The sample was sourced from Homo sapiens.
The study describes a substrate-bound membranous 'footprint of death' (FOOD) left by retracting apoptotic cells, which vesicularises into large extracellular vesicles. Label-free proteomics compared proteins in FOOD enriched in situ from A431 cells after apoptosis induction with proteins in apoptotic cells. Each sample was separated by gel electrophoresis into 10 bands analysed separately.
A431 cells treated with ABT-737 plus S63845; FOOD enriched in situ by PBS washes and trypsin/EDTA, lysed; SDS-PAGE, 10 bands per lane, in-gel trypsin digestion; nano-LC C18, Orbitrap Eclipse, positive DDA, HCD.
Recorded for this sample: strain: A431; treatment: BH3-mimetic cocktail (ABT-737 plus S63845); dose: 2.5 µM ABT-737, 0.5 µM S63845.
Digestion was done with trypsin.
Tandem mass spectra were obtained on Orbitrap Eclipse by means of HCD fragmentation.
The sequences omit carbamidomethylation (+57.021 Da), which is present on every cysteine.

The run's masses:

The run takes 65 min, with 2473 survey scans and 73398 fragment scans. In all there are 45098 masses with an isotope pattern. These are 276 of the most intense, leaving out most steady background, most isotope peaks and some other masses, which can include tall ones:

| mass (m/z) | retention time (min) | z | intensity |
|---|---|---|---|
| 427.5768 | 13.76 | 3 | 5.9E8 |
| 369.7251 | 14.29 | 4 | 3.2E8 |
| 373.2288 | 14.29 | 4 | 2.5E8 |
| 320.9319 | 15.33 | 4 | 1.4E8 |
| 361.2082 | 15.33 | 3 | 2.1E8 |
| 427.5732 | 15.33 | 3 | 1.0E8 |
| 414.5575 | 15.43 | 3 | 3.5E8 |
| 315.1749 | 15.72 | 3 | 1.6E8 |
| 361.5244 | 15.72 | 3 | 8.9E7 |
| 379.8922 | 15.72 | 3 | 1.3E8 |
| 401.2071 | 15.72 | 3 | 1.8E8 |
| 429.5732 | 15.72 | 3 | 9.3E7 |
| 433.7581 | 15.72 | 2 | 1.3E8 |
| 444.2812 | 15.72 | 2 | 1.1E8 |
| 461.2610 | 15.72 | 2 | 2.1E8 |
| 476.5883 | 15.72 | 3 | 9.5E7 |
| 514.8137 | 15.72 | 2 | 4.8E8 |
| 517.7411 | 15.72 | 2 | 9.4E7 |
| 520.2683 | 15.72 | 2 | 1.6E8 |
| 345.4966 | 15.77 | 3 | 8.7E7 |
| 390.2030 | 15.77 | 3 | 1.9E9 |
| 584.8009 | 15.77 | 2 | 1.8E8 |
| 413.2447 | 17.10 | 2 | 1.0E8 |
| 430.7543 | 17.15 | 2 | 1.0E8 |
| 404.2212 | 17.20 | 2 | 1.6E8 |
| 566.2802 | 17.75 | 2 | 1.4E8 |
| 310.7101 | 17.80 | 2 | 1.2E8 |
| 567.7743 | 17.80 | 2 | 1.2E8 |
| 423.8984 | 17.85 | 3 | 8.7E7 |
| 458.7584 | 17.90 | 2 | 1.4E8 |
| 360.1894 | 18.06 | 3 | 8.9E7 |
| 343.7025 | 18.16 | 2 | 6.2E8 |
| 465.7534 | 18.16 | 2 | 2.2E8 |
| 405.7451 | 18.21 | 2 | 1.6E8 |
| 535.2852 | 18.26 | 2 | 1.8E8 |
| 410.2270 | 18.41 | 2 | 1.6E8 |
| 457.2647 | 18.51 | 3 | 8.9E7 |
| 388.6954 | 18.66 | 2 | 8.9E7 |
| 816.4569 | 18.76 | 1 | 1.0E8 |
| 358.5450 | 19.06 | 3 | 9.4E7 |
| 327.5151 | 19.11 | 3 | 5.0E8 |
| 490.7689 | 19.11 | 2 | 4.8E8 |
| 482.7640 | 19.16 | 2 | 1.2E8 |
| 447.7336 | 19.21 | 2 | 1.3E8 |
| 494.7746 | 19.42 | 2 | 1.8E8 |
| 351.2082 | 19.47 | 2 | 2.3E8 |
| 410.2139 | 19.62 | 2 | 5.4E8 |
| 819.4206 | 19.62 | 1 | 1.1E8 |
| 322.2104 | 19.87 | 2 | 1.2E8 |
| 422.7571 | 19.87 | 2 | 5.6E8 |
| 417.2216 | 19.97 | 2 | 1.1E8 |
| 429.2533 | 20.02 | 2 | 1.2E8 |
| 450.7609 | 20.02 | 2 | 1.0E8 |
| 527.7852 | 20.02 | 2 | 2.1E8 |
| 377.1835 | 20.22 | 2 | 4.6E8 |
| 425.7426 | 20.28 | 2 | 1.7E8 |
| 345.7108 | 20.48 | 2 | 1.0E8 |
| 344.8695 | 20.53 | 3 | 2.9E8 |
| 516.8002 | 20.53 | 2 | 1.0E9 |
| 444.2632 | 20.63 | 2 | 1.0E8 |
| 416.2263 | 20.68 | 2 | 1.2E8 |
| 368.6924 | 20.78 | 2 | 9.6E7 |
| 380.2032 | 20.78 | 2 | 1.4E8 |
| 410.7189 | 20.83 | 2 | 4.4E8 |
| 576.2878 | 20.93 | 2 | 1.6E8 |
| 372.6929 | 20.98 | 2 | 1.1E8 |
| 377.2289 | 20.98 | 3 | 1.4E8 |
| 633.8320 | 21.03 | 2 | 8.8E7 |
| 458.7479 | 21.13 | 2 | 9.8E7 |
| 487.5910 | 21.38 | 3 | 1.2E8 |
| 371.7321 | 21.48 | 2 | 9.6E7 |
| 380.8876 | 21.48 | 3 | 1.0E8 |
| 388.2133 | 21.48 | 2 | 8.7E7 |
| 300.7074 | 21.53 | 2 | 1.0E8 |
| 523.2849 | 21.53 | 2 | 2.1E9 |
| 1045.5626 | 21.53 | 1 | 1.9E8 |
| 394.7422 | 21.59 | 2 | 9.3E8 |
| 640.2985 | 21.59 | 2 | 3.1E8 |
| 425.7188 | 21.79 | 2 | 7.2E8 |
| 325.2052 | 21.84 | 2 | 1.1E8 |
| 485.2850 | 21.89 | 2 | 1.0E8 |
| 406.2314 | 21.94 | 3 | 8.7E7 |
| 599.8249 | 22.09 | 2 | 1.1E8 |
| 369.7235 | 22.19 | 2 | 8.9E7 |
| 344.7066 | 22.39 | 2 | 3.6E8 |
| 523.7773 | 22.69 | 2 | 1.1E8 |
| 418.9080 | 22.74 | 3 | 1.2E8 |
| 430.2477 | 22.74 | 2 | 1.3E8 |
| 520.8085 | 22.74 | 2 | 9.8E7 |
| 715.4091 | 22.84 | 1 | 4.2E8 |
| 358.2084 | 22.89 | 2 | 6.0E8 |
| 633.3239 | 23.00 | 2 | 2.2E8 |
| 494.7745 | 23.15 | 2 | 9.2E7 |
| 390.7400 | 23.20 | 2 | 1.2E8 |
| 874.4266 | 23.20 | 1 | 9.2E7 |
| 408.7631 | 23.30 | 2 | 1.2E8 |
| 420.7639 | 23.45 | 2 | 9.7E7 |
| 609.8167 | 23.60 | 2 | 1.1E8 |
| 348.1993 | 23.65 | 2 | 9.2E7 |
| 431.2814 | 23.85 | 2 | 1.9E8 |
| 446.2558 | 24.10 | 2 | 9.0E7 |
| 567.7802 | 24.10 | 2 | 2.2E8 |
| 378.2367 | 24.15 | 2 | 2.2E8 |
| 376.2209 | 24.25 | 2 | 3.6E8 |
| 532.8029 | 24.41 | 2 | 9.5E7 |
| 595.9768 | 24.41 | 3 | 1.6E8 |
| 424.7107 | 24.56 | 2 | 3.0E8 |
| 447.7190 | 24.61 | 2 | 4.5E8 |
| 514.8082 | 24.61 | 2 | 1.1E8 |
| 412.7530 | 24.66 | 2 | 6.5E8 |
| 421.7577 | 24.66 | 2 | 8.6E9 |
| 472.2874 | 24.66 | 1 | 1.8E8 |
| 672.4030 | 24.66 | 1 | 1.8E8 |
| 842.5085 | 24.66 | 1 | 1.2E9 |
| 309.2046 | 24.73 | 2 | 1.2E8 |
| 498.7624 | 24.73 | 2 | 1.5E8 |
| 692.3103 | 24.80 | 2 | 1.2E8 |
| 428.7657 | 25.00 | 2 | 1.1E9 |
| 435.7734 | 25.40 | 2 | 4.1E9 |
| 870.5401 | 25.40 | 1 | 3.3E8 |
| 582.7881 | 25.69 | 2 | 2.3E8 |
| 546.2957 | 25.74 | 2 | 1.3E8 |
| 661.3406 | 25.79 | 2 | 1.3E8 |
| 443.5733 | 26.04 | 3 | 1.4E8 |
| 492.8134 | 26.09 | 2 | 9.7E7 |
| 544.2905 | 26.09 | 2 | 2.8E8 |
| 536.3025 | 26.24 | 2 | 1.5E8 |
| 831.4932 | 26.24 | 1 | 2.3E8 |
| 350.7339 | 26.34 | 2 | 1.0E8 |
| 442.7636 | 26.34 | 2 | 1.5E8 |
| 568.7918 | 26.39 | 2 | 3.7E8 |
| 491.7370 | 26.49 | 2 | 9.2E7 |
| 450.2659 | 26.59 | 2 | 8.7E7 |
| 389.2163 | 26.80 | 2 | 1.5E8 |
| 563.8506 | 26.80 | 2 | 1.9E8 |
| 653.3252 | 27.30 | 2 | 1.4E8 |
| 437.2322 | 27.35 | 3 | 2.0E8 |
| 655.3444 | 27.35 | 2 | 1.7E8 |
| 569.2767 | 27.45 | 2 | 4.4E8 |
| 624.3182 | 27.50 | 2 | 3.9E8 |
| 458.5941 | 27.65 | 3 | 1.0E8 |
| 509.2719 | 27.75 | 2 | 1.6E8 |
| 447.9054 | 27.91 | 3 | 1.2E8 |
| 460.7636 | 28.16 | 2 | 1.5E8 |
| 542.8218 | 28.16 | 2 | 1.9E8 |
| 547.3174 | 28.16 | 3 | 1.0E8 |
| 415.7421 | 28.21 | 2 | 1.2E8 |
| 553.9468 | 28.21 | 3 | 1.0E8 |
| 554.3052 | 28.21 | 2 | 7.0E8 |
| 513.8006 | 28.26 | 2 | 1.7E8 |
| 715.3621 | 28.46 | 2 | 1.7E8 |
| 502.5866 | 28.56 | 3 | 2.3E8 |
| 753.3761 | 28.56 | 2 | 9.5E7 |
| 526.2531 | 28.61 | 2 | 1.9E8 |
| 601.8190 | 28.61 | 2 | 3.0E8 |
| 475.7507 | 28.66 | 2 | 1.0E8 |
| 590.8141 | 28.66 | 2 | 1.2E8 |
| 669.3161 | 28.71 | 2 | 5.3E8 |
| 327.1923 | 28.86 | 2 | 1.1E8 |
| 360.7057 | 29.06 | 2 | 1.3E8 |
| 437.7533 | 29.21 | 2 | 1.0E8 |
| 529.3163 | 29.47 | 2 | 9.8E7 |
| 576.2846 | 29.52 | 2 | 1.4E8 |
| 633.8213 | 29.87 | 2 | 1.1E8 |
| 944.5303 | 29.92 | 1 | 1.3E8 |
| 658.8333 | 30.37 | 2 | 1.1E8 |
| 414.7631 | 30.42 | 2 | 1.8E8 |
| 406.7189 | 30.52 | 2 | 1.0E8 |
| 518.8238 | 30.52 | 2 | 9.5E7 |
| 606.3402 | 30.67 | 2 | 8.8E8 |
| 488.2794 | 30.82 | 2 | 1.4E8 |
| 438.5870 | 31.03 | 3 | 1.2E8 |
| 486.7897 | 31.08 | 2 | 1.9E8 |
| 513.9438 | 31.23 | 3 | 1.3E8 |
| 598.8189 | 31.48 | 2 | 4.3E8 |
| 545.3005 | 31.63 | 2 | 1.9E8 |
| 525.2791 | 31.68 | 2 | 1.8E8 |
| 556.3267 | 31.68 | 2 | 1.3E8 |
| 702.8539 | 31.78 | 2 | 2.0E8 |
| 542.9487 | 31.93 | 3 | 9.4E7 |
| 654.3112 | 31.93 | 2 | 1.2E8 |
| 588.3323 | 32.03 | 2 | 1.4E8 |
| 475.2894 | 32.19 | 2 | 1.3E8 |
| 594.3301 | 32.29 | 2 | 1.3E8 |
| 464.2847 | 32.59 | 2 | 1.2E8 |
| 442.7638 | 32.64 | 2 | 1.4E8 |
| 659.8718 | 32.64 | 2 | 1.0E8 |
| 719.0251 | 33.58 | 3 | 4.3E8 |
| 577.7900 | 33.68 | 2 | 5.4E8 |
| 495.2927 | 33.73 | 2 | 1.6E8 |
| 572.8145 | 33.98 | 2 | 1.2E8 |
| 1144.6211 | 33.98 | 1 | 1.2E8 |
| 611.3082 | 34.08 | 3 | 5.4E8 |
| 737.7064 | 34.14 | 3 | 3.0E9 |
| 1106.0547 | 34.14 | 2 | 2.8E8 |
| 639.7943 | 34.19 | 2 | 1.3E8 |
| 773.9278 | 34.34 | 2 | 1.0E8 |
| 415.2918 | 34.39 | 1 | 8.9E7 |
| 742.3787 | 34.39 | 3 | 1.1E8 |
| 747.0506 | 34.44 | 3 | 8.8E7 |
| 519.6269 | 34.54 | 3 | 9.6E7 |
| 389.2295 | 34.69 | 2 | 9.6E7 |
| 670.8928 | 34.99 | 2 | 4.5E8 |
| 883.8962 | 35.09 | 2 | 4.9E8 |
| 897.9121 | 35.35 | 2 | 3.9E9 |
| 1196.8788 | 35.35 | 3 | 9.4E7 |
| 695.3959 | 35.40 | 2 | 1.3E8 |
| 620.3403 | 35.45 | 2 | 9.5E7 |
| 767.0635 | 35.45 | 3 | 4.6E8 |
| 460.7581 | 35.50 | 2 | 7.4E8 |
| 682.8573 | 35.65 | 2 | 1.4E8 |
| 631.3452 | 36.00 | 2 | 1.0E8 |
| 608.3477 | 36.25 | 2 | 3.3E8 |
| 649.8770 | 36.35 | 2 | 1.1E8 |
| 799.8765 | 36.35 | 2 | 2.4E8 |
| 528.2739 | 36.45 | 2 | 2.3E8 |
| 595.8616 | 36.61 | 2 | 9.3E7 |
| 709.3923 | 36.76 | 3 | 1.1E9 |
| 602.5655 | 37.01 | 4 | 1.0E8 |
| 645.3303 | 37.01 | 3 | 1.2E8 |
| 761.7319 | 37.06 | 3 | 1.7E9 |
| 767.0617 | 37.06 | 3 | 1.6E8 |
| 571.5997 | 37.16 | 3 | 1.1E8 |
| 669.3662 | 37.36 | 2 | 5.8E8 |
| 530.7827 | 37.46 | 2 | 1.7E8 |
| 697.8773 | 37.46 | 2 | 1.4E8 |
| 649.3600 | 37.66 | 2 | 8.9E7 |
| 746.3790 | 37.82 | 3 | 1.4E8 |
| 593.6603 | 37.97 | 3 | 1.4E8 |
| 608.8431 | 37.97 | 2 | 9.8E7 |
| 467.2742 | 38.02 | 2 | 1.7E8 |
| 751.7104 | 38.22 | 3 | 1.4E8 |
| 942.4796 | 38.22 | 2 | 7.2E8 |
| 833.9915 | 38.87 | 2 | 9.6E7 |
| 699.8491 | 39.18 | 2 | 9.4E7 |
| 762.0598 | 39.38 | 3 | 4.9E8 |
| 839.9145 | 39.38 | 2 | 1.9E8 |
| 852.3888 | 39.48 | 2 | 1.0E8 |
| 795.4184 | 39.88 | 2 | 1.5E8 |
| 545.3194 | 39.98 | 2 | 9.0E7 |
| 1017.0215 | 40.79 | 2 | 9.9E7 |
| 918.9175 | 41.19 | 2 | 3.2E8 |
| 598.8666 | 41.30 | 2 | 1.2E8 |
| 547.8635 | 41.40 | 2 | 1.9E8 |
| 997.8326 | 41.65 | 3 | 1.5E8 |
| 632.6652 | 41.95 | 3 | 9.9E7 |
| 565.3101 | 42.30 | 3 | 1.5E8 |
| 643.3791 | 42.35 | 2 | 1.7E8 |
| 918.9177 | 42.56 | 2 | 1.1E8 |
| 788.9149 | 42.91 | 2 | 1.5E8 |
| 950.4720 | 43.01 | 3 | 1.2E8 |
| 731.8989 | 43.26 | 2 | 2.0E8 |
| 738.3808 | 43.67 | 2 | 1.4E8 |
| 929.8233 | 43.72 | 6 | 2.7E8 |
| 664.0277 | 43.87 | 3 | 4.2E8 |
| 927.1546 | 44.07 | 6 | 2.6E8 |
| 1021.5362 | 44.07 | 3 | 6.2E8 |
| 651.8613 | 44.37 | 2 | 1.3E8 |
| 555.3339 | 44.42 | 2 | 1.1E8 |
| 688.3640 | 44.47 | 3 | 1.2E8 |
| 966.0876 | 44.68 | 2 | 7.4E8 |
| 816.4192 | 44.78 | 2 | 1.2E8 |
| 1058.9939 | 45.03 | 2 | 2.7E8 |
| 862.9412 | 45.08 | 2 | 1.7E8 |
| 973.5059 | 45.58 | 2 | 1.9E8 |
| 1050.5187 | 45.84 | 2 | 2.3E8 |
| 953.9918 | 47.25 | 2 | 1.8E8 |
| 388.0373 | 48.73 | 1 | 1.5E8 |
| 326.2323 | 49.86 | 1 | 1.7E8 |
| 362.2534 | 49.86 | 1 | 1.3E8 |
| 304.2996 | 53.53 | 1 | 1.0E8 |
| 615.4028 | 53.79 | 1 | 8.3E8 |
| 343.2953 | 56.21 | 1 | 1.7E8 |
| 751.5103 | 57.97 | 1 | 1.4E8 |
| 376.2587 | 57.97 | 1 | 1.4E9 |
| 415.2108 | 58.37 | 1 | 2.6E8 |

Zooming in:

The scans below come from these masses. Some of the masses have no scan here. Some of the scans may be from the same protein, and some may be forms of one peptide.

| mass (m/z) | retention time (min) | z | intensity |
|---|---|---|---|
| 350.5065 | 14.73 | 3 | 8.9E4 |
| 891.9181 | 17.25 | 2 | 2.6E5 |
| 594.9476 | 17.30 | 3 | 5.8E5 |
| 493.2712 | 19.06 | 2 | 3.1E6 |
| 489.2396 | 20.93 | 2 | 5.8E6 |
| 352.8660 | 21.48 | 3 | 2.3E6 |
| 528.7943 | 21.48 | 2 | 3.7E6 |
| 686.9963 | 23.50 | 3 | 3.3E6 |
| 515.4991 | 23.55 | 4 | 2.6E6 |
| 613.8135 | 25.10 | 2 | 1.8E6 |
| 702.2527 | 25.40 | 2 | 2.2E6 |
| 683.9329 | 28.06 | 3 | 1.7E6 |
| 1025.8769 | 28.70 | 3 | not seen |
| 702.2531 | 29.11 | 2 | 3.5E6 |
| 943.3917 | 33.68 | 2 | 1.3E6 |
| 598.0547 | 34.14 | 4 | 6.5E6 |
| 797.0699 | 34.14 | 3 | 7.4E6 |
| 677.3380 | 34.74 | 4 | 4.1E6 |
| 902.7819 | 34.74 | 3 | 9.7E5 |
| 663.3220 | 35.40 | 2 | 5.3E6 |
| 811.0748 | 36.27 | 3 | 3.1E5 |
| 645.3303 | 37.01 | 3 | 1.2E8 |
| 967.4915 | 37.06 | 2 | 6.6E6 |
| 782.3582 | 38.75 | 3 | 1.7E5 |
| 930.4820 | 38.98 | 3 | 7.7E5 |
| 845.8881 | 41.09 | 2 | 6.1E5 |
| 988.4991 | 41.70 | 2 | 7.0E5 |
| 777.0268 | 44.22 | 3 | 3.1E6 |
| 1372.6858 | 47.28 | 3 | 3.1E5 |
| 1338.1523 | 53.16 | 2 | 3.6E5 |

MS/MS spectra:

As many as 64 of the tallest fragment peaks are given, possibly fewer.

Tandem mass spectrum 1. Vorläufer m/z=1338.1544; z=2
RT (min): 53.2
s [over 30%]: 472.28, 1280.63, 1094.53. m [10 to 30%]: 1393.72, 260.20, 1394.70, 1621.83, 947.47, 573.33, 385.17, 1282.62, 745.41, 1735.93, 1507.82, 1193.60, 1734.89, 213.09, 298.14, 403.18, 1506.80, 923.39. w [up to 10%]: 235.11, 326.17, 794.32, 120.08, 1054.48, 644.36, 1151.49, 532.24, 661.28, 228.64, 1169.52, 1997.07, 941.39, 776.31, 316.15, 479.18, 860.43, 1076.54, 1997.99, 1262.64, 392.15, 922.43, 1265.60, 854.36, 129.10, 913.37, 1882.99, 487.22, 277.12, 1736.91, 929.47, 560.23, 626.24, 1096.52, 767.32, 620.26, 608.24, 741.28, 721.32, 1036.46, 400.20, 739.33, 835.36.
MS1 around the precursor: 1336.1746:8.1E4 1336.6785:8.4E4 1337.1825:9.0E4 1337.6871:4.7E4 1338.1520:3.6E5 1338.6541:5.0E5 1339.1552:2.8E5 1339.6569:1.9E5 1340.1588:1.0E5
Interpretation: DSLSFEDFLDLLSVFSDTATPDIK
Confidence: confident, 99%
From: Calcium and integrin-binding protein 1 (CIB1, Q99828)
Matched peaks:
120.08 imm(F)
129.10 y1-18
213.09 internal-PD
235.11 internal-SF
260.20 y2
277.12 internal-FE
298.14 b3-18
316.15 b3
326.17 internal-PDI
385.17 b4-18
392.15 internal-FED
403.18 b4
472.28 y4
479.18 internal-SFED
532.24 b5-18
573.33 y5
644.36 y6
661.28 b6-18
745.41 y7
776.31 b7-18
794.32 b7
860.43 y8
923.39 b8-18
929.47 y9-18
941.39 b8
947.47 y9
1036.46 b9-18
1054.48 b9
1076.54 y10-18
1094.53 y10
1151.49 b10-18
1169.52 b10
1193.60 y11
1262.64 y12-18
1280.63 y12
1393.72 y13
1506.80 y14
1507.82 y14+i
1621.83 y15
1734.89 y16

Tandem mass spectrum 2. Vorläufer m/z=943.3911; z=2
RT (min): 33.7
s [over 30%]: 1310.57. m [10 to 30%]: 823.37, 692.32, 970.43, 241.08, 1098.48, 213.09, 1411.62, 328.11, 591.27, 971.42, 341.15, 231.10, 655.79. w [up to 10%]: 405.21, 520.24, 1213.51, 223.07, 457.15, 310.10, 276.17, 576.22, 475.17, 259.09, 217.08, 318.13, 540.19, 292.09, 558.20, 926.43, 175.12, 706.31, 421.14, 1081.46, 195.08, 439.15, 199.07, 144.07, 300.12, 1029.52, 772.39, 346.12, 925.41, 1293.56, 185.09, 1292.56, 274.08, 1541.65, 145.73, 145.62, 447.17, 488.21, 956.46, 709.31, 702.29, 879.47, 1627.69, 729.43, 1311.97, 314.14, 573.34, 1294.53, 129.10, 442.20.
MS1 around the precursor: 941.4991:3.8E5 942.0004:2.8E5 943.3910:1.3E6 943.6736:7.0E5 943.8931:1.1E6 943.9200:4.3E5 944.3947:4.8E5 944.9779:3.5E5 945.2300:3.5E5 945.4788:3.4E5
Interpretation: [Acetyl]-ESSETPDQFMTADETR
Confidence: probable, 85%
From: CD44 antigen (CD44, P16070)
Matched peaks:
144.07 a1
175.12 y1
185.09 internal-PD-28
199.07 internal-SE-18
213.09 internal-PD
217.08 internal-SE
231.10 a2
241.08 b2-18
259.09 b2
276.17 y2
314.14 internal-TPD
318.13 a3
328.11 b3-18
341.15 internal-PDQ
346.12 b3
405.21 y3
447.17 a4
457.15 b4-18
475.17 b4
488.21 internal-PDQF
520.24 y4
558.20 b5-18
576.22 b5
591.27 y5
655.79 y11^2
692.32 y6
706.31 y12^2
823.37 y7
970.43 y8
1081.46 y9-17
1098.48 y9
1213.51 y10
1292.56 y11-18
1293.56 y11-18+i
1310.57 y11
1411.62 y12
1627.69 y14

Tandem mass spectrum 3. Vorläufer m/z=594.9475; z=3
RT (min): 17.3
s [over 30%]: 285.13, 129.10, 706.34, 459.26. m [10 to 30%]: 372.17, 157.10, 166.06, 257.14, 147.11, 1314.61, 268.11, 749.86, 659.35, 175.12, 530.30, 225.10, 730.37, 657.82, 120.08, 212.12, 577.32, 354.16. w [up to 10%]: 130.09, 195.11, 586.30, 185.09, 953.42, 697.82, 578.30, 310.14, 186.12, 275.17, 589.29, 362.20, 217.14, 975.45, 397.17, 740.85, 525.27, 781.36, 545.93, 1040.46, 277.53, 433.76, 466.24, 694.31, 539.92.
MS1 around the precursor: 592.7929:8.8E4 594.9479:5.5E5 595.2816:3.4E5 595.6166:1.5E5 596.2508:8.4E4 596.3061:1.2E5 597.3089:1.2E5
Interpretation: FHSPPDKDEAEAPSQK
Confidence: confident, 99%
From: DNA repair protein XRCC1 (XRCC1, P18887)
Matched peaks:
120.08 imm(F)
129.10 y1-18
130.09 y1-17
147.11 y1
157.10 internal-SP-28
185.09 internal-SP
195.11 internal-PP
225.10 internal-HS
257.14 a2
275.17 y2
285.13 b2
354.16 b3-18
362.20 y3
372.17 b3
397.17 internal-SPPD
459.26 y4
530.30 y5
545.93 y15^3
657.82 y12^2
659.35 y6
697.82 y13-17^2
706.34 y13^2
730.37 y7
740.85 y14-18^2
749.86 y14^2
1314.61 y12

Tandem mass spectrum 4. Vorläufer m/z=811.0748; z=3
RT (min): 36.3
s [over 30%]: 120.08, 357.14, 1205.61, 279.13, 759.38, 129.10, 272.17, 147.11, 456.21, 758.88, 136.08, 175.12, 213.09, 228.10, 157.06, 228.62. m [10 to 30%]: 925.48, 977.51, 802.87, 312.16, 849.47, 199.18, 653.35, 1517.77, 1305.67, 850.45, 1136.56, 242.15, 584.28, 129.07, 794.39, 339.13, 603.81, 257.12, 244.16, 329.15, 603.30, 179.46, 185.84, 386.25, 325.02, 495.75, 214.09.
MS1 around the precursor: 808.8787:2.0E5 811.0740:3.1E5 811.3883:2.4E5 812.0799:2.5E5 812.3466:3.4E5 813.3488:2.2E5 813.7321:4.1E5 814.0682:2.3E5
Interpretation: [Acetyl]-GGAEVQIFAPDVPQMHVIDHTK
Confidence: possible, 40%
From: Glutamine amidotransferase-like class 1 domain-containing protein 3, mitochondrial (GATD3, P0DPI2), if the peptide is right
Matched peaks:
120.08 imm(F)
129.07 a2
129.10 y1-18
147.11 y1
157.06 b2
213.09 internal-PD
228.10 b3
242.15 internal-QI
312.16 internal-PDV
329.15 a4
339.13 b4-18
357.14 b4
456.21 b5
584.28 b6
603.30 y10^2
603.81 y10^2+i
758.88 y13^2
759.38 y13^2+i
794.39 y14^2
849.47 y7
1205.61 y10

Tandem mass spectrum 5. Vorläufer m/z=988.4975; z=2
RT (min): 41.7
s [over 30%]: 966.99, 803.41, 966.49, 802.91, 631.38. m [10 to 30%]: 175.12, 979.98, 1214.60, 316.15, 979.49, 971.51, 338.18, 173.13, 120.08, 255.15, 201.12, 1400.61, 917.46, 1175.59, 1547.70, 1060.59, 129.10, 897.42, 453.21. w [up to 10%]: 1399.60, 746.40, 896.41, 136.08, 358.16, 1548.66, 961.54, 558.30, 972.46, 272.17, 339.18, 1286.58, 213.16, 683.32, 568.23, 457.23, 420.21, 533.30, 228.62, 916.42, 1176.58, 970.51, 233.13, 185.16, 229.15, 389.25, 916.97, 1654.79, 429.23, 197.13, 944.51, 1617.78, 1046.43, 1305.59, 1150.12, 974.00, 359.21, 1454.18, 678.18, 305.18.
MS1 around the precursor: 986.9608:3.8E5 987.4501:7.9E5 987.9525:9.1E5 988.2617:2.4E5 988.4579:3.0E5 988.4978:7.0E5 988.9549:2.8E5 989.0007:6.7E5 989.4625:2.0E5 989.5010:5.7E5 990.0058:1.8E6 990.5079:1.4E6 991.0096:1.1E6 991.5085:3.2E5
Interpretation: [Acetyl]-TLDSWRDEFLIQASPR
Confidence: likely, 80%
From: Ras-related protein Rab-7a (RAB7A, P51149), if the peptide is right
Matched peaks:
120.08 imm(F)
175.12 y1
229.15 a2
255.15 y2-17
272.17 y2
316.15 internal-LDS
359.21 y3
558.30 y5
802.91 y13^2
803.41 y13^2+i
916.42 b7
916.97 y15^2
979.49 p-18^2
979.98 p-17^2
1060.59 y9
1175.59 y10
1305.59 b10
1617.78 b13

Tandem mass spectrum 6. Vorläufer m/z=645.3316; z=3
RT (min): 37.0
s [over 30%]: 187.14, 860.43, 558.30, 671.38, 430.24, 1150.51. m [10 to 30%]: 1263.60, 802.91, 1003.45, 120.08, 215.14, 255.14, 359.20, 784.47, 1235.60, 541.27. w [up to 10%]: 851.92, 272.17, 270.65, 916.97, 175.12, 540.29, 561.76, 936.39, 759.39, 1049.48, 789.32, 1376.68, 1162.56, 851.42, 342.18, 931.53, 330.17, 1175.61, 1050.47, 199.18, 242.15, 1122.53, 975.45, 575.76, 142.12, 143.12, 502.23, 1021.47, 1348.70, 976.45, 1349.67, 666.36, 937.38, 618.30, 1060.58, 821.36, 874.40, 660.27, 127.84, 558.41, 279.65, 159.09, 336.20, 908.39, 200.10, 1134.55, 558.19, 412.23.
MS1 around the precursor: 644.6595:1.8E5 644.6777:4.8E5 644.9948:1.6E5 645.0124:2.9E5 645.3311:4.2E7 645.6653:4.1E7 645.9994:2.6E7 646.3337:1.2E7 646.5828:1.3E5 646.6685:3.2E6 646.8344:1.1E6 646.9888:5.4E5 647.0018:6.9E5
Interpretation: TLDSWRDEFLIQASPR
Confidence: confident, 99%
From: Ras-related protein Rab-7a (RAB7A, P51149)
Matched peaks:
120.08 imm(F)
159.09 imm(W)
175.12 y1
187.14 a2
200.10 internal-QA
215.14 b2
242.15 internal-IQ
255.14 y2-17
270.65 y5-18^2
272.17 y2
279.65 y5^2
330.17 b3
336.20 y6^2
342.18 y3-17
359.20 y3
412.23 y4-18
430.24 y4
502.23 b8^2
540.29 y5-18
541.27 y5-17
558.30 y5
575.76 b9^2
666.36 y11^2
671.38 y6
759.39 y12^2
784.47 y7
802.91 y13^2
851.42 y14-18^2
851.92 y14-17^2
860.43 y14^2
874.40 b7
916.97 y15^2
931.53 y8
975.45 a8
1003.45 b8
1060.58 y9
1150.51 b9
1175.61 y10
1235.60 a10
1263.60 b10
1348.70 a11
1376.68 b11

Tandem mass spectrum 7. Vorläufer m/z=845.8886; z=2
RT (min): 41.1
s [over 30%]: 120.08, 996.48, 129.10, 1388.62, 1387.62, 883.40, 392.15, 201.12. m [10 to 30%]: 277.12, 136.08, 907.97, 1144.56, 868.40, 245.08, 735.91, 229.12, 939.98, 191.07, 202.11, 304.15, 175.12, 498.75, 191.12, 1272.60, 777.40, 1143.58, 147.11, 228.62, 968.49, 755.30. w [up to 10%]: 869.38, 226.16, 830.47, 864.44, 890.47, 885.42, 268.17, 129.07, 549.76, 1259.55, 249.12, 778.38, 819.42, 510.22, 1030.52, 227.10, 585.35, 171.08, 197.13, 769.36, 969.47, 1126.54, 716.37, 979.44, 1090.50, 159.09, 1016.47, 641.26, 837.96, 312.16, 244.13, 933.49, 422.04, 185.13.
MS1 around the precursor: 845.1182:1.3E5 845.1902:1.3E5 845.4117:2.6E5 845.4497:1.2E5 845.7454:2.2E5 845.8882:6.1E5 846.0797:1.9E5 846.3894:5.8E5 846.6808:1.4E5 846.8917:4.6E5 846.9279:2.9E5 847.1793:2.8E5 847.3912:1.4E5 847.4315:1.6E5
Interpretation: KPPEADMNIFEDIGD
Confidence: confident, 99%
From: Protein Red (IK, Q13123)
Matched peaks:
120.08 imm(F)
191.07 y2
226.16 b2
304.15 y3
392.15 internal-FED
498.75 b9^2
510.22 internal-PPEAD
641.26 internal-PPEADM
769.36 b7
883.40 b8
968.49 a9
996.48 b9
1272.60 b11
1387.62 b12
1388.62 b12+i

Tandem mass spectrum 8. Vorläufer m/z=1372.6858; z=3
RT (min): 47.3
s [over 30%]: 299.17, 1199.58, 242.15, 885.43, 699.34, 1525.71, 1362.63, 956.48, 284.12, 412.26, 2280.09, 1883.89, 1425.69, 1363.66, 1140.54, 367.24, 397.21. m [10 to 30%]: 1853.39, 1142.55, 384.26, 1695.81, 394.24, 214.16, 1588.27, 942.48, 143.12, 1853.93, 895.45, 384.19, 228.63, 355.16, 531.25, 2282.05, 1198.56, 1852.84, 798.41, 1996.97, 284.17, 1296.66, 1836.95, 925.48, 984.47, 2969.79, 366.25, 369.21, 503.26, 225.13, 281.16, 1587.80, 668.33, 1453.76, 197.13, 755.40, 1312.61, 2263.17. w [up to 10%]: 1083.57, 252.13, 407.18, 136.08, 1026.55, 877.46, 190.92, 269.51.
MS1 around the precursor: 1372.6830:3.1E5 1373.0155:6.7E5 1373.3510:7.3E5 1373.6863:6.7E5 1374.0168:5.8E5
Interpretation: QLGIPTANFPEQVVDNLPADISTGIYYGWASVGSGDVHK
Confidence: probable, 90%
From: Riboflavin kinase (RFK, Q969G6)
Matched peaks:
136.08 imm(Y)
214.16 a2
225.13 b2-17
242.15 b2
281.16 b3-18
284.12 internal-PAD
284.17 y2
299.17 b3
355.16 internal-PEQ
369.21 internal-GIPT
384.19 internal-PTAN
384.26 a4
394.24 b4-18
397.21 internal-LPAD
412.26 b4
531.25 internal-PTANF
699.34 y7
798.41 y8
885.43 y9
925.48 b9-17
956.48 y10
1140.54 y22^2
1142.55 y11
1199.58 y12
1296.66 b12
1362.63 y13
1525.71 y14
1695.81 y16
1836.95 b17
1883.89 y18
1996.97 y19
2280.09 y22

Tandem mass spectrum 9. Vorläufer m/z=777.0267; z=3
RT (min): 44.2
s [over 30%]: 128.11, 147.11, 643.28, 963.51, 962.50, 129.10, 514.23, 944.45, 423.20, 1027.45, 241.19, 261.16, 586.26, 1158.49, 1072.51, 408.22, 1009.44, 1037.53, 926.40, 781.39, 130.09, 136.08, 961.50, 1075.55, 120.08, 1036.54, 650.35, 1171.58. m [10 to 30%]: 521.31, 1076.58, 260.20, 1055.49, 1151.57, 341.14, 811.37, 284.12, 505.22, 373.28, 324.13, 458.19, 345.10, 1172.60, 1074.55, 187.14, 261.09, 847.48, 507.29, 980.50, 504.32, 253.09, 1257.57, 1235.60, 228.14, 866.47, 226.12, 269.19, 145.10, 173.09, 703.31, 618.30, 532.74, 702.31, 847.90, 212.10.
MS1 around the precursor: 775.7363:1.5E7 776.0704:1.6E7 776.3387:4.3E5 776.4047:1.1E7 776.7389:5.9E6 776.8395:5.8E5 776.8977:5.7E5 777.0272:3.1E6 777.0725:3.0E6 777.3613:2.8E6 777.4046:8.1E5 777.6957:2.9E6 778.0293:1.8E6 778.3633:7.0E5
Interpretation: HDAVYGPADTMVQYMELFNK
Confidence: confident, 99%
From: Mediator of RNA polymerase II transcription subunit 20 (MED20, Q9H944)
Matched peaks:
120.08 imm(F)
129.10 y1-18
130.09 y1-17
136.08 imm(Y)
147.11 y1
212.10 b4^2
226.12 internal-GPA
228.14 internal-VQ
253.09 b2
261.09 internal-ME
261.16 y2
284.12 internal-PAD
324.13 b3
341.14 internal-GPAD
408.22 y3
423.20 b4
505.22 b10-18^2
514.23 b10^2
521.31 y4
586.26 b5
643.28 b6
650.35 y5
781.39 y6
811.37 b8
926.40 b9
944.45 y7
1009.44 b10-18
1027.45 b10
1055.49 y8-17
1072.51 y8
1158.49 b11
1171.58 y9
1257.57 b12

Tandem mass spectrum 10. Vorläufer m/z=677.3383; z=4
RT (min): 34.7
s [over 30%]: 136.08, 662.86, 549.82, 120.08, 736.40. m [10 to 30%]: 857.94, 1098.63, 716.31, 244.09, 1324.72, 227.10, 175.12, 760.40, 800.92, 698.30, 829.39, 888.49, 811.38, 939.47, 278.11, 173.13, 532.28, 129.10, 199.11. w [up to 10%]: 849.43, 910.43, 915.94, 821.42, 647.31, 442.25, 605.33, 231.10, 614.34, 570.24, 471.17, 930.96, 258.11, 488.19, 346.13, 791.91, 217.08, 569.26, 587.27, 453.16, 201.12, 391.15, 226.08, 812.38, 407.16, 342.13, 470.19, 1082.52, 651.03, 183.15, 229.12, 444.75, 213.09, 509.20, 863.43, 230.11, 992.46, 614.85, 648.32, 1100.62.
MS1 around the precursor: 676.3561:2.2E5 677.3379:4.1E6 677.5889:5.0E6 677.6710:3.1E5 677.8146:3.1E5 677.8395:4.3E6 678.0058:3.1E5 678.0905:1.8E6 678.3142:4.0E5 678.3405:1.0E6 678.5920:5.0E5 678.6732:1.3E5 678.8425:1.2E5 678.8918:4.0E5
Interpretation: QETEVELYNEFPEPIKLDKNDR
Confidence: confident, 99%
From: Ras-related protein Rab-7a (RAB7A, P51149)
Matched peaks:
120.08 imm(F)
136.08 imm(Y)
175.12 y1
199.11 internal-PE-28
201.12 internal-EV-28
213.09 internal-ET-18
226.08 internal-NE-18
227.10 internal-PE
229.12 internal-EV
230.11 a2
231.10 internal-ET
244.09 internal-NE
258.11 b2
278.11 internal-YN
342.13 b3-17
407.16 internal-YNE
442.25 y11^3
444.75 y7^2
470.19 b4-18
471.17 b4-17
488.19 b4
532.28 y4
549.82 y9^2
569.26 b5-18
570.24 b5-17
587.27 b5
605.33 y10-18^2
614.34 y10^2
647.31 y5
662.86 y11^2
698.30 b6-18
716.31 b6
736.40 y12^2
760.40 y6
791.91 y13-18^2
800.92 y13^2
811.38 b7-18
829.39 b7
849.43 y14-17^2
857.94 y14^2
888.49 y7
930.96 y15-17^2
939.47 y15^2
992.46 b8
1098.63 y9
1324.72 y11

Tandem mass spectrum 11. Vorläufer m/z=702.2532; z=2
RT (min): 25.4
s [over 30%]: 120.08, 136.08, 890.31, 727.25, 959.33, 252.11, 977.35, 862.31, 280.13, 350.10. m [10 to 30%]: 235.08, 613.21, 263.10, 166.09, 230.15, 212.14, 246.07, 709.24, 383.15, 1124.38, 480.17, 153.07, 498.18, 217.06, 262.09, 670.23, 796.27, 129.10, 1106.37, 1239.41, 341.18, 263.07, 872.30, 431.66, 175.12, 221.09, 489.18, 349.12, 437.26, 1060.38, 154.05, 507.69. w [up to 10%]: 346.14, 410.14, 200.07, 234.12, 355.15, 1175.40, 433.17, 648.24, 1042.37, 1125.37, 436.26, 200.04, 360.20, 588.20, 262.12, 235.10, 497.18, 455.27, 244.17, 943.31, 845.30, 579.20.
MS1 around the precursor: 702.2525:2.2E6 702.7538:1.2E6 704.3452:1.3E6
Interpretation: GGHMDDGGYSM[Oxidation]NF
Confidence: confident, 99%
From: RNA-binding motif protein, X chromosome (RBMX, P38159) (or a close relative)
Matched peaks:
120.08 imm(F)
136.08 imm(Y)
166.09 y1
217.06 internal-SM[Oxidation]-18
221.09 internal-GY
235.08 internal-SM[Oxidation]
252.11 b3
262.09 internal-M[Oxidation]N
262.12 y2-18
263.10 y2-17
280.13 y2
349.12 internal-SM[Oxidation]N
355.15 a4
383.15 b4
410.14 y3-17
480.17 b5-18
489.18 b10^2
497.18 y4-17
498.18 b5
613.21 b6
670.23 b7
709.24 b8-18
727.25 b8
862.31 a9
872.30 b9-18
890.31 b9
959.33 b10-18
977.35 b10
1060.38 b11-64
1106.37 b11-18
1124.38 b11

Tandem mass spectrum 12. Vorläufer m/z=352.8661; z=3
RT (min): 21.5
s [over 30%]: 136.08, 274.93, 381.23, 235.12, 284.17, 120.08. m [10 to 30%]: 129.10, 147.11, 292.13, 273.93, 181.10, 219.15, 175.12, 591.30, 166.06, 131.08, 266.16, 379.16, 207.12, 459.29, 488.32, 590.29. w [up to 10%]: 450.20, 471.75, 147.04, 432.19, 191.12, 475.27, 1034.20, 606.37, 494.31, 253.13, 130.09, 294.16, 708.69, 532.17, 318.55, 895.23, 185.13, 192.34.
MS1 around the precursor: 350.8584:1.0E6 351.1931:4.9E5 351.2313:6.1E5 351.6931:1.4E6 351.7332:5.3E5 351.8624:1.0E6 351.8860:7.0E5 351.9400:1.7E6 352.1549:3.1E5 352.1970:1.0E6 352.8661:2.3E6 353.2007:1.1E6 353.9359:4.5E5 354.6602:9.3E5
Interpretation: YQSALLPHK
Confidence: confident, 99%
From: Transmembrane protein 126A (TMEM126A, Q9H061)
Matched peaks:
129.10 y1-18
130.09 y1-17
136.08 imm(Y)
147.11 y1
185.13 internal-AL
191.12 y3^2
207.12 internal-PH-28
235.12 internal-PH
266.16 y2-18
284.17 y2
292.13 b2
379.16 b3
381.23 y3
432.19 b4-18
450.20 b4
494.31 y4

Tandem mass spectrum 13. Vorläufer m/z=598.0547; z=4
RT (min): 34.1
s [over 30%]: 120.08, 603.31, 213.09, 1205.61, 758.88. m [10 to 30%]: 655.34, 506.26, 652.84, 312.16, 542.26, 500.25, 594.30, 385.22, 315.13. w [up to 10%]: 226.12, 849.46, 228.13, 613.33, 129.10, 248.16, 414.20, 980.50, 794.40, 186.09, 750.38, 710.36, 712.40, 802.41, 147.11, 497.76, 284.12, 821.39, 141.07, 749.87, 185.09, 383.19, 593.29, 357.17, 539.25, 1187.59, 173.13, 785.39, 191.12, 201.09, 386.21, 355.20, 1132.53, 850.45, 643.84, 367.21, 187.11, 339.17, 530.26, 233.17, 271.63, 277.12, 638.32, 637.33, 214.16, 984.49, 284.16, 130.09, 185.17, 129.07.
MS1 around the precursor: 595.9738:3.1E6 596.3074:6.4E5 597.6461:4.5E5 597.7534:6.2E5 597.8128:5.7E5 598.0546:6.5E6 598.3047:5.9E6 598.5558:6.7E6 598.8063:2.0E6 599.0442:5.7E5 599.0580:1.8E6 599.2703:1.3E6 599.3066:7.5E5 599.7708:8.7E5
Interpretation: GGAEVQIFAPDVPQMHVIDHTK
Confidence: confident, 99%
From: Glutamine amidotransferase-like class 1 domain-containing protein 3, mitochondrial (GATD3, P0DPI2)
Matched peaks:
120.08 imm(F)
129.07 internal-GA
129.10 y1-18
130.09 y1-17
147.11 y1
185.09 internal-PD-28
186.09 b3
201.09 internal-AE
213.09 internal-PD
226.12 internal-PQ
228.13 internal-VQ
248.16 y2
284.12 internal-APD
312.16 internal-PDV
315.13 b4
367.21 y3-18
383.19 internal-APDV
385.22 y3
414.20 b5
500.25 y4
506.26 y13^3
542.26 b6
593.29 internal-PQMHV
594.30 y10-18^2
603.31 y10^2
613.33 y5
637.33 b7-18
643.84 y11-18^2
652.84 y11^2
655.34 b7
710.36 y12^2
712.40 y6
758.88 y13^2
785.39 b8-17
794.40 y14^2
802.41 b8
849.46 y7
980.50 y8
1187.59 y10-18
1205.61 y10

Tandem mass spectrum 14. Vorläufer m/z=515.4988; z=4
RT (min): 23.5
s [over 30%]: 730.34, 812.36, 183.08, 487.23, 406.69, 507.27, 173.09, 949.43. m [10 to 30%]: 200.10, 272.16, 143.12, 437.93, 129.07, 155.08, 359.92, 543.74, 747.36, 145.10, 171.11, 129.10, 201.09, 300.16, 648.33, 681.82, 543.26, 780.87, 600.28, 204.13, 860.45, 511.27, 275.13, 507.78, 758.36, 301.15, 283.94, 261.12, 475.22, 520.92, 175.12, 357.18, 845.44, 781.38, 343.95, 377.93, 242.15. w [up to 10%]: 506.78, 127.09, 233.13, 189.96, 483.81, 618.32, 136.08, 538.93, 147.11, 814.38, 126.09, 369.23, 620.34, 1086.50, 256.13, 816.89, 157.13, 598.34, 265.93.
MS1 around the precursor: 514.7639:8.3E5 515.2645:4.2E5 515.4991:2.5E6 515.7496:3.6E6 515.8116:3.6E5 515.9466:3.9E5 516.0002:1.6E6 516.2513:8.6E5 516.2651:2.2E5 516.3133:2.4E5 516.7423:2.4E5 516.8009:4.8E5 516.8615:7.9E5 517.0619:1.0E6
Interpretation: [Acetyl]-SAVGAATPYLHHPGDSHSGR
Confidence: confident, 99%
From: COMM domain-containing protein 5 (COMMD5, Q9GZQ3)
Matched peaks:
127.09 internal-PG-28
129.07 internal-GA
136.08 imm(Y)
143.12 internal-AV-28
155.08 internal-PG
171.11 internal-AV
173.09 a2
175.12 y1
183.08 b2-18
200.10 internal-GAA
201.09 b2
233.13 internal-PY-28
261.12 internal-PY
272.16 a3
275.13 internal-HH
300.16 b3
301.15 internal-GAAT
357.18 b4
406.69 y8^2
475.22 y9^2
487.23 y13^3
511.27 internal-PYLH
520.92 y14^3
543.26 y5
543.74 y10^2
600.28 y11^2
648.33 internal-PYLHH
681.82 y12^2
730.34 y13^2
780.87 y14^2
812.36 y8
949.43 y9

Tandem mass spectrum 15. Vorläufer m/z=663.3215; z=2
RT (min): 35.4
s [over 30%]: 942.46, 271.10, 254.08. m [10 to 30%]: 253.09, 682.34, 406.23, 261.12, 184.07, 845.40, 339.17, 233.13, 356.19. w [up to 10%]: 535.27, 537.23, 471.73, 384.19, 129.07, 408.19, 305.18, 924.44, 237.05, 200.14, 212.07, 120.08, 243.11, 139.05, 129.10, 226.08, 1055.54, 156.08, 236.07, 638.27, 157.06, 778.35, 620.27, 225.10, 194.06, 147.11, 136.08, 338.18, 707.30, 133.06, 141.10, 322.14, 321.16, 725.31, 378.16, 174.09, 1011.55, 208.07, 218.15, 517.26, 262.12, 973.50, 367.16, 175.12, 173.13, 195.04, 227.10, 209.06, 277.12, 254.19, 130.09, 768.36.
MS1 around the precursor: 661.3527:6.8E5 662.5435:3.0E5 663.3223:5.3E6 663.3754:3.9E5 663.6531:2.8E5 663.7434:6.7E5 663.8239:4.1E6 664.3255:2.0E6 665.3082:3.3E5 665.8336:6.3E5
Interpretation: [Acetyl]-NNIPYFETSAK
Confidence: likely, 80%
From: Ras-related protein Rab-7a (RAB7A, P51149), if the peptide is right
Matched peaks:
120.08 imm(F)
129.07 a1
129.10 y1-18
130.09 y1-17
136.08 imm(Y)
147.11 y1
157.06 b1
200.14 y2-18
218.15 y2
233.13 internal-PY-28
243.11 a2
253.09 b2-18
254.08 b2-17
261.12 internal-PY
271.10 b2
277.12 internal-FE
305.18 y3
356.19 a3
367.16 b3-17
378.16 internal-FET
384.19 b3
406.23 y4
408.19 internal-PYF
471.73 y8^2
517.26 y5-18
535.27 y5
537.23 internal-PYFE
682.34 y6
725.31 internal-PYFETS
845.40 y7
924.44 y8-18
942.46 y8
1055.54 y9

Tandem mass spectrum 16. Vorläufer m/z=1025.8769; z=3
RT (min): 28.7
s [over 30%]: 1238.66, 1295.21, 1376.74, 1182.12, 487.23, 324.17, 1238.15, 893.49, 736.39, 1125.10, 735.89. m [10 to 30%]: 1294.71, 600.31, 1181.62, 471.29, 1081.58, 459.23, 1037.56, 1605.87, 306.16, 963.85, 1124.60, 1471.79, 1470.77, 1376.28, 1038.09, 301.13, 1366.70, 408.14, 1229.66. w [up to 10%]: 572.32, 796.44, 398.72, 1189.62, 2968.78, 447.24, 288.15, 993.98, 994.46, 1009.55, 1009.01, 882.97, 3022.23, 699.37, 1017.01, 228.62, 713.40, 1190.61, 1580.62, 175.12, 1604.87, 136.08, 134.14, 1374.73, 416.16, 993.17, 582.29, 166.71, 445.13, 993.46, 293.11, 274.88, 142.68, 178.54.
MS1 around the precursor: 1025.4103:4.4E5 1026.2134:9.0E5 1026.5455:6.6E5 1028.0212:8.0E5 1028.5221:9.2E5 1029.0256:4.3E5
Interpretation: VSHYIINSSGPRPPVPPSPAQ[Deamidated]PPPGVSPSR
Confidence: probable, 90%
From: Adapter molecule crk (CRK, P46108)
Matched peaks:
136.08 imm(Y)
175.12 y1
301.13 internal-HY
306.16 b3-18
324.17 b3
398.72 y8^2
447.24 y9^2
459.23 a4
487.23 b4
572.32 a5
600.31 b5
699.37 y7
713.40 b6
736.39 y15^2
796.44 y8
882.97 y18^2
893.49 y9
963.85 y28^3
1009.55 y20^2
1081.58 y22^2
1125.10 y23^2
1182.12 y24^2
1190.61 y12
1229.66 y25-18^2
1238.66 y25^2
1295.21 y26^2
1374.73 y14
1376.74 y27^2
1471.79 y15
1604.87 b15

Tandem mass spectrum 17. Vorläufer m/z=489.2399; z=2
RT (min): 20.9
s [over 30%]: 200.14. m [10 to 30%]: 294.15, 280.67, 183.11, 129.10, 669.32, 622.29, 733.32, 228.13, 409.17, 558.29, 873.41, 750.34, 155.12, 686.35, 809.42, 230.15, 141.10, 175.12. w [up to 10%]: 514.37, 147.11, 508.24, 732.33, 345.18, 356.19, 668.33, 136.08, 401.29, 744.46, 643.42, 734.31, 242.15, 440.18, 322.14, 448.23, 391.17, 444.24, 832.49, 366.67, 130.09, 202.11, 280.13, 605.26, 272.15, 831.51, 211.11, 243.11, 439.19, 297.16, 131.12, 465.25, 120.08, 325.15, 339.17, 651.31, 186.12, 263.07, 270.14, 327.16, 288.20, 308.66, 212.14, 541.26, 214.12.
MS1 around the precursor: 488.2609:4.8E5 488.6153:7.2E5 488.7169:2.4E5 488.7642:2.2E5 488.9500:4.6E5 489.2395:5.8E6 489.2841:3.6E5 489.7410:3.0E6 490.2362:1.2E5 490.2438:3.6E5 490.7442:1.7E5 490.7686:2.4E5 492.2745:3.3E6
Interpretation: NLQNVDM[Oxidation]K
Confidence: confident, 99%
From: CD44 antigen (CD44, P16070)
Matched peaks:
129.10 y1-18
130.09 y1-17
147.11 y1
186.12 internal-NV-28
200.14 a2
211.11 b2-17
214.12 internal-NV
228.13 b2
230.15 y2-64
242.15 internal-LQ
243.11 internal-QN
263.07 internal-DM[Oxidation]
294.15 y2
339.17 b3-17
345.18 y3-64
356.19 b3
366.67 y6-18^2
391.17 y3-18
409.17 y3
444.24 y4-64
508.24 y4
558.29 y5-64
605.26 y5-17
622.29 y5
686.35 y6-64
732.33 y6-18
733.32 y6-17
750.34 y6

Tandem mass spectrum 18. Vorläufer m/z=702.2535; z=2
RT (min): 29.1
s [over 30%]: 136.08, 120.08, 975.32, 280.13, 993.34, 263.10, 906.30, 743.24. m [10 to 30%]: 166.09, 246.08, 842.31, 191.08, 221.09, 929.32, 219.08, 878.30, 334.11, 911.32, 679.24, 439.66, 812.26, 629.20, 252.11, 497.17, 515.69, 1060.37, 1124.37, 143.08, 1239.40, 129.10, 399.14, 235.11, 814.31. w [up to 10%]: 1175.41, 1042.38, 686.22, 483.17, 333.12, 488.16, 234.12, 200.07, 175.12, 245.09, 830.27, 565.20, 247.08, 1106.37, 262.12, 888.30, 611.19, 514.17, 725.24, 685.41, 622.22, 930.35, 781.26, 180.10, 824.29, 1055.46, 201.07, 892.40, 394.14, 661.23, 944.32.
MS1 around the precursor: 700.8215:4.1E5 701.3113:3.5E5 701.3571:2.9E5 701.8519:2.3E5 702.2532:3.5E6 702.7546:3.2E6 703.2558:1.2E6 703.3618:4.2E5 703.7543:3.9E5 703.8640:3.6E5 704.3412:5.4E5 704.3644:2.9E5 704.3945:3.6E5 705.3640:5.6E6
The same precursor as scan 11, but 4 min later. A modification may sit on another residue here, which would move the fragments between the two sites. The peaks in common include that scan's b3, b11, y1 and y2.
Interpretation: GGHM[Oxidation]DDGGYSMNF
Confidence: confident, 99%
From: RNA-binding motif protein, X chromosome (RBMX, P38159) (or a close relative)
Matched peaks:
120.08 imm(F)
136.08 imm(Y)
166.09 y1
191.08 internal-SM-28
201.07 internal-SM-18
219.08 internal-SM
221.09 internal-GY
252.11 b3
262.12 y2-18
263.10 y2-17
280.13 y2
333.12 internal-SMN
394.14 y3-17
399.14 b4
488.16 b10-18^2
497.17 b10^2
514.17 b5
565.20 b6-64
611.19 b6-18
622.22 b7-64
629.20 b6
679.24 b8-64
686.22 b7
725.24 b8-18
743.24 b8
842.31 b9-64
888.30 b9-18
906.30 b9
975.32 b10-18
993.34 b10
1060.37 b11-64
1106.37 b11-18
1124.37 b11

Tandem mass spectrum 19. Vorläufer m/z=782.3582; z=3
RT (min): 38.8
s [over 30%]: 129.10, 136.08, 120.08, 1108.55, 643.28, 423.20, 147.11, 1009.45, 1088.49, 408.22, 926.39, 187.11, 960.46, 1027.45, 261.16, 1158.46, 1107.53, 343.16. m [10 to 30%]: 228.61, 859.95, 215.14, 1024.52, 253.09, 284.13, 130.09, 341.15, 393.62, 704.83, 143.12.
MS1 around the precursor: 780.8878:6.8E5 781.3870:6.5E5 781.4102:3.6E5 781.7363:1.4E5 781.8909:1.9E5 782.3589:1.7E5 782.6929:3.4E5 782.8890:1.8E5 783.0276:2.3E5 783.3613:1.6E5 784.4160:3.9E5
Compared with scan 9, this peptide measures about 15.99 Da heavier. Recurring here: that scan's b2, b4, b6, b9, b10, y1, y2 and y3. Shifted by that mass: scan 9's y7 to 960.46, y8 to 1088.49.
Interpretation: HDAVYGPADTMVQYM[Oxidation]ELFNK
Confidence: probable, 95%
From: Mediator of RNA polymerase II transcription subunit 20 (MED20, Q9H944)
Matched peaks:
120.08 imm(F)
129.10 y1-18
130.09 y1-17
136.08 imm(Y)
147.11 y1
253.09 b2
261.16 y2
341.15 internal-GPAD
408.22 y3
423.20 b4
643.28 b6
926.39 b9
960.46 y7
1009.45 b10-18
1024.52 y8-64
1027.45 b10
1088.49 y8

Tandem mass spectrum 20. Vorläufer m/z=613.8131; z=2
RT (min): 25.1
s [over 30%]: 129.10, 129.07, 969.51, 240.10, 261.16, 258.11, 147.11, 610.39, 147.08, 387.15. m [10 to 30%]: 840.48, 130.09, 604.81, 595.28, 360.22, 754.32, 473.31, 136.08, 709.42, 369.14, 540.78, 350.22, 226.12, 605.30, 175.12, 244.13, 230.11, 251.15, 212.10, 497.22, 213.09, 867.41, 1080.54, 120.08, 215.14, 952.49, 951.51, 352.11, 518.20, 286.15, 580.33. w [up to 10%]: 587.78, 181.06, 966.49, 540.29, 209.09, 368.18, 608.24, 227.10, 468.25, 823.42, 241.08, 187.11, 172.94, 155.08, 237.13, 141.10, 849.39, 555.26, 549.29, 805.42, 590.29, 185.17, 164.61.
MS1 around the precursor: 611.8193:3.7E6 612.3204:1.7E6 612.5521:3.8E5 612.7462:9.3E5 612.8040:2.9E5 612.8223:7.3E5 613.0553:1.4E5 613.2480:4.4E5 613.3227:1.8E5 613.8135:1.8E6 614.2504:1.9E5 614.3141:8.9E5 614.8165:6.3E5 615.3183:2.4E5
Interpretation: [Acetyl]-SQEMVHLVNK
Confidence: probable, 90%
From: CD44 antigen (CD44, P16070)
Matched peaks:
129.10 y1-18
130.09 y1-17
147.11 y1
230.11 a2
237.13 internal-VH
240.10 b2-18
241.08 b2-17
244.13 y2-17
251.15 internal-HL
258.11 b2
261.16 y2
350.22 internal-VHL
360.22 y3
369.14 b3-18
387.15 b3
473.31 y4
497.22 internal-EMVH
518.20 b4
540.29 y9-18^2
540.78 y9-17^2
549.29 y9^2
604.81 p-18^2
605.30 p-17^2
709.42 y6
754.32 b6
840.48 y7
849.39 b7-18
867.41 b7
951.51 y8-18
952.49 y8-17
969.51 y8
1080.54 y9-17

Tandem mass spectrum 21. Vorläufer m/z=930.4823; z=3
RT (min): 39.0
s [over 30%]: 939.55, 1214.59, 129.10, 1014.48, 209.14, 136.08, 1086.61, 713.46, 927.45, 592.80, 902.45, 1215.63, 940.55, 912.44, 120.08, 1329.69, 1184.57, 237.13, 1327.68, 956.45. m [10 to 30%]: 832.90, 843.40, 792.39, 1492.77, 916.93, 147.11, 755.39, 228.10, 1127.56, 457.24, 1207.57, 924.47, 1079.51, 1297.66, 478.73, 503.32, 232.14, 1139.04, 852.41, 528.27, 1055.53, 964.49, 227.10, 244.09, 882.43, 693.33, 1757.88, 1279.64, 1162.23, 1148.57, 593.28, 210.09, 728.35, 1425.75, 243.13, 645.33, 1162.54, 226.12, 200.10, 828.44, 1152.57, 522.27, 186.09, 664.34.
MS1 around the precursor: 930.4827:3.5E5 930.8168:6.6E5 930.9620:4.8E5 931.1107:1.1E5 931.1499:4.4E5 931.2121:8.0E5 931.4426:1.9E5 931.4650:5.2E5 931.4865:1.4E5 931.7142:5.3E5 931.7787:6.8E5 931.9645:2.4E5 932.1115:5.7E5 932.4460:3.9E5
Interpretation: unknown

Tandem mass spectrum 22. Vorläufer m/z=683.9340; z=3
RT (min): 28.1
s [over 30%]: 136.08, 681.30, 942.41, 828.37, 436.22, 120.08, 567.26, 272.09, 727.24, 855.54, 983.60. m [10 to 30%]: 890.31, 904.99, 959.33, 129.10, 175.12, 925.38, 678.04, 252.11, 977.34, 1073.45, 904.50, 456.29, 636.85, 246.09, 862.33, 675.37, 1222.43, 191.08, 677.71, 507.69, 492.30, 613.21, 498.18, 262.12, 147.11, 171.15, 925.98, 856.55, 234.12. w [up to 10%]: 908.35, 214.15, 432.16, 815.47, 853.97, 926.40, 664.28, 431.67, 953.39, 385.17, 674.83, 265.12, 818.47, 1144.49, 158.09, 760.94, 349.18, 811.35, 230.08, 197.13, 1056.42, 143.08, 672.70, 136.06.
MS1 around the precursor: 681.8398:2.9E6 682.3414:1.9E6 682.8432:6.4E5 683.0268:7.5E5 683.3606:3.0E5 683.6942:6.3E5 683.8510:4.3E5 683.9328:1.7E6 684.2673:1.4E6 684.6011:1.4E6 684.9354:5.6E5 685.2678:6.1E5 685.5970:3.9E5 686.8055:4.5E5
Compared with scan 11, this peptide measures about 646.29 Da heavier. The peaks in common include scan 11's b3, b5, b6, b8, b9 and b10.
Interpretation: GGHMDDGGYSMNFNMSSSR
Confidence: confident, 99%
From: RNA-binding motif protein, X chromosome (RBMX, P38159) (or a close relative)
Matched peaks:
120.08 imm(F)
136.08 imm(Y)
158.09 y1-17
175.12 y1
230.08 internal-DGG
234.12 internal-NF-28
246.09 internal-MN
252.11 b3
262.12 internal-NF
349.18 y3
436.22 y4
498.18 b5
567.26 y5
613.21 b6
664.28 y6-17
681.30 y6
727.24 b8
828.37 y7
890.31 b9
925.38 y8-17
942.41 y8
959.33 b10-18
977.34 b10
1056.42 y9-17
1073.45 y9
1222.43 b12

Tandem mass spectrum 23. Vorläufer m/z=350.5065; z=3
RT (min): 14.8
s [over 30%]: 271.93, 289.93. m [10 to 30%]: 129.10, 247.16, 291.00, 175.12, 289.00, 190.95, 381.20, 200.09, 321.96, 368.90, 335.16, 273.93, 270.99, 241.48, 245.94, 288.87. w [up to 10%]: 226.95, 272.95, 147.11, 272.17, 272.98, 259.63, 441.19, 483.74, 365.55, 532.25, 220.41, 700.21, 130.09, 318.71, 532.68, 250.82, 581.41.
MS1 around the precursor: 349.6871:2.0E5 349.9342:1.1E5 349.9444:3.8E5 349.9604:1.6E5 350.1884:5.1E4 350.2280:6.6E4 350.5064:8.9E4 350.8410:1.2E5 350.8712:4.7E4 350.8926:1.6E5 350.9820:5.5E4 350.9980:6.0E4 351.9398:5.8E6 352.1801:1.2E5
Interpretation: SRHHEMPR
Confidence: probable, 90%
From: Protein Red (IK, Q13123)
Matched peaks:
175.12 y1
259.63 b4^2
272.17 y2
335.16 y5^2
381.20 b3
532.25 y4

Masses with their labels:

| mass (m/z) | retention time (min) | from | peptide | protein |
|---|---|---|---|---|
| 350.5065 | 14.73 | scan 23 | SRHHEMPR | IK |
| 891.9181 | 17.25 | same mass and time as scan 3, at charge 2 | FHSPPDKDEAEAPSQK | XRCC1 |
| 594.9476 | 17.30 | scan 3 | FHSPPDKDEAEAPSQK | XRCC1 |
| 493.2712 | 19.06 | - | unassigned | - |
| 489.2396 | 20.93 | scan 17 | NLQNVDM[Oxidation]K | CD44 |
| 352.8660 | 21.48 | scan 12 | YQSALLPHK | TMEM126A |
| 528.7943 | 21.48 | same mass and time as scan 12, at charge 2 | YQSALLPHK | TMEM126A |
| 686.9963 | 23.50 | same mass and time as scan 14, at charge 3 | [Acetyl]-SAVGAATPYLHHPGDSHSGR | COMMD5 |
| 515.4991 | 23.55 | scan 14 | [Acetyl]-SAVGAATPYLHHPGDSHSGR | COMMD5 |
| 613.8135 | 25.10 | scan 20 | [Acetyl]-SQEMVHLVNK | CD44 |
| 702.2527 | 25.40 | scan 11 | GGHMDDGGYSM[Oxidation]NF | RBMX (or a close relative) |
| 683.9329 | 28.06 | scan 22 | GGHMDDGGYSMNFNMSSSR | RBMX (or a close relative) |
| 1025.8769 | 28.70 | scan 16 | VSHYIINSSGPRPPVPPSPAQ[Deamidated]PPPGVSPSR | CRK |
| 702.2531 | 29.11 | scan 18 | GGHM[Oxidation]DDGGYSMNF | RBMX (or a close relative) |
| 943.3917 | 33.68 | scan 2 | [Acetyl]-ESSETPDQFMTADETR | CD44 |
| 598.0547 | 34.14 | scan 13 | GGAEVQIFAPDVPQMHVIDHTK | GATD3 |
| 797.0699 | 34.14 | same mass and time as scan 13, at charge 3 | GGAEVQIFAPDVPQMHVIDHTK | GATD3 |
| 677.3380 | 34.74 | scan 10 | QETEVELYNEFPEPIKLDKNDR | RAB7A |
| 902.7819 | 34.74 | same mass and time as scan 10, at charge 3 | QETEVELYNEFPEPIKLDKNDR | RAB7A |
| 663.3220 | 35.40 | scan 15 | [Acetyl]-NNIPYFETSAK (uncertain) | RAB7A, if the peptide is right |
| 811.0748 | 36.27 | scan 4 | [Acetyl]-GGAEVQIFAPDVPQMHVIDHTK (only a guess) | GATD3, if the peptide is right |
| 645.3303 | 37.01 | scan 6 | TLDSWRDEFLIQASPR | RAB7A |
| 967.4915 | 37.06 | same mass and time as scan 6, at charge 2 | TLDSWRDEFLIQASPR | RAB7A |
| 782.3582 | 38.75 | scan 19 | HDAVYGPADTMVQYM[Oxidation]ELFNK | MED20 |
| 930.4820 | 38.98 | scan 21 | unassigned | - |
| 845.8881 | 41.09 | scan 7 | KPPEADMNIFEDIGD | IK |
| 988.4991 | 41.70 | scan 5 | [Acetyl]-TLDSWRDEFLIQASPR (uncertain) | RAB7A, if the peptide is right |
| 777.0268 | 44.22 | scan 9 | HDAVYGPADTMVQYMELFNK | MED20 |
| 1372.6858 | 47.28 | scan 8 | QLGIPTANFPEQVVDNLPADISTGIYYGWASVGSGDVHK | RFK |
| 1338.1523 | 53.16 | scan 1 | DSLSFEDFLDLLSVFSDTATPDIK | CIB1 |

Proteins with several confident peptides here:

- Scans 2, 17 and 20: 3 peptides of CD44 antigen (CD44, P16070). These scans cover residues 706-739 of its 742 residues.
- Scans 6 and 10: 2 peptides of Ras-related protein Rab-7a (RAB7A, P51149). These scans cover residues 98-113 and 176-197 of its 207 residues. Scans 5 and 15 may belong here too.
- Scans 7 and 23: 2 peptides of Protein Red (IK, Q13123). These scans cover residues 55-62 and 310-324 of its 557 residues.
- Scans 11, 18 and 22: 2 peptides of RNA-binding motif protein, X chromosome (RBMX, P38159). These scans cover residues 126-144 of its 391 residues. Each could also come from a close relative.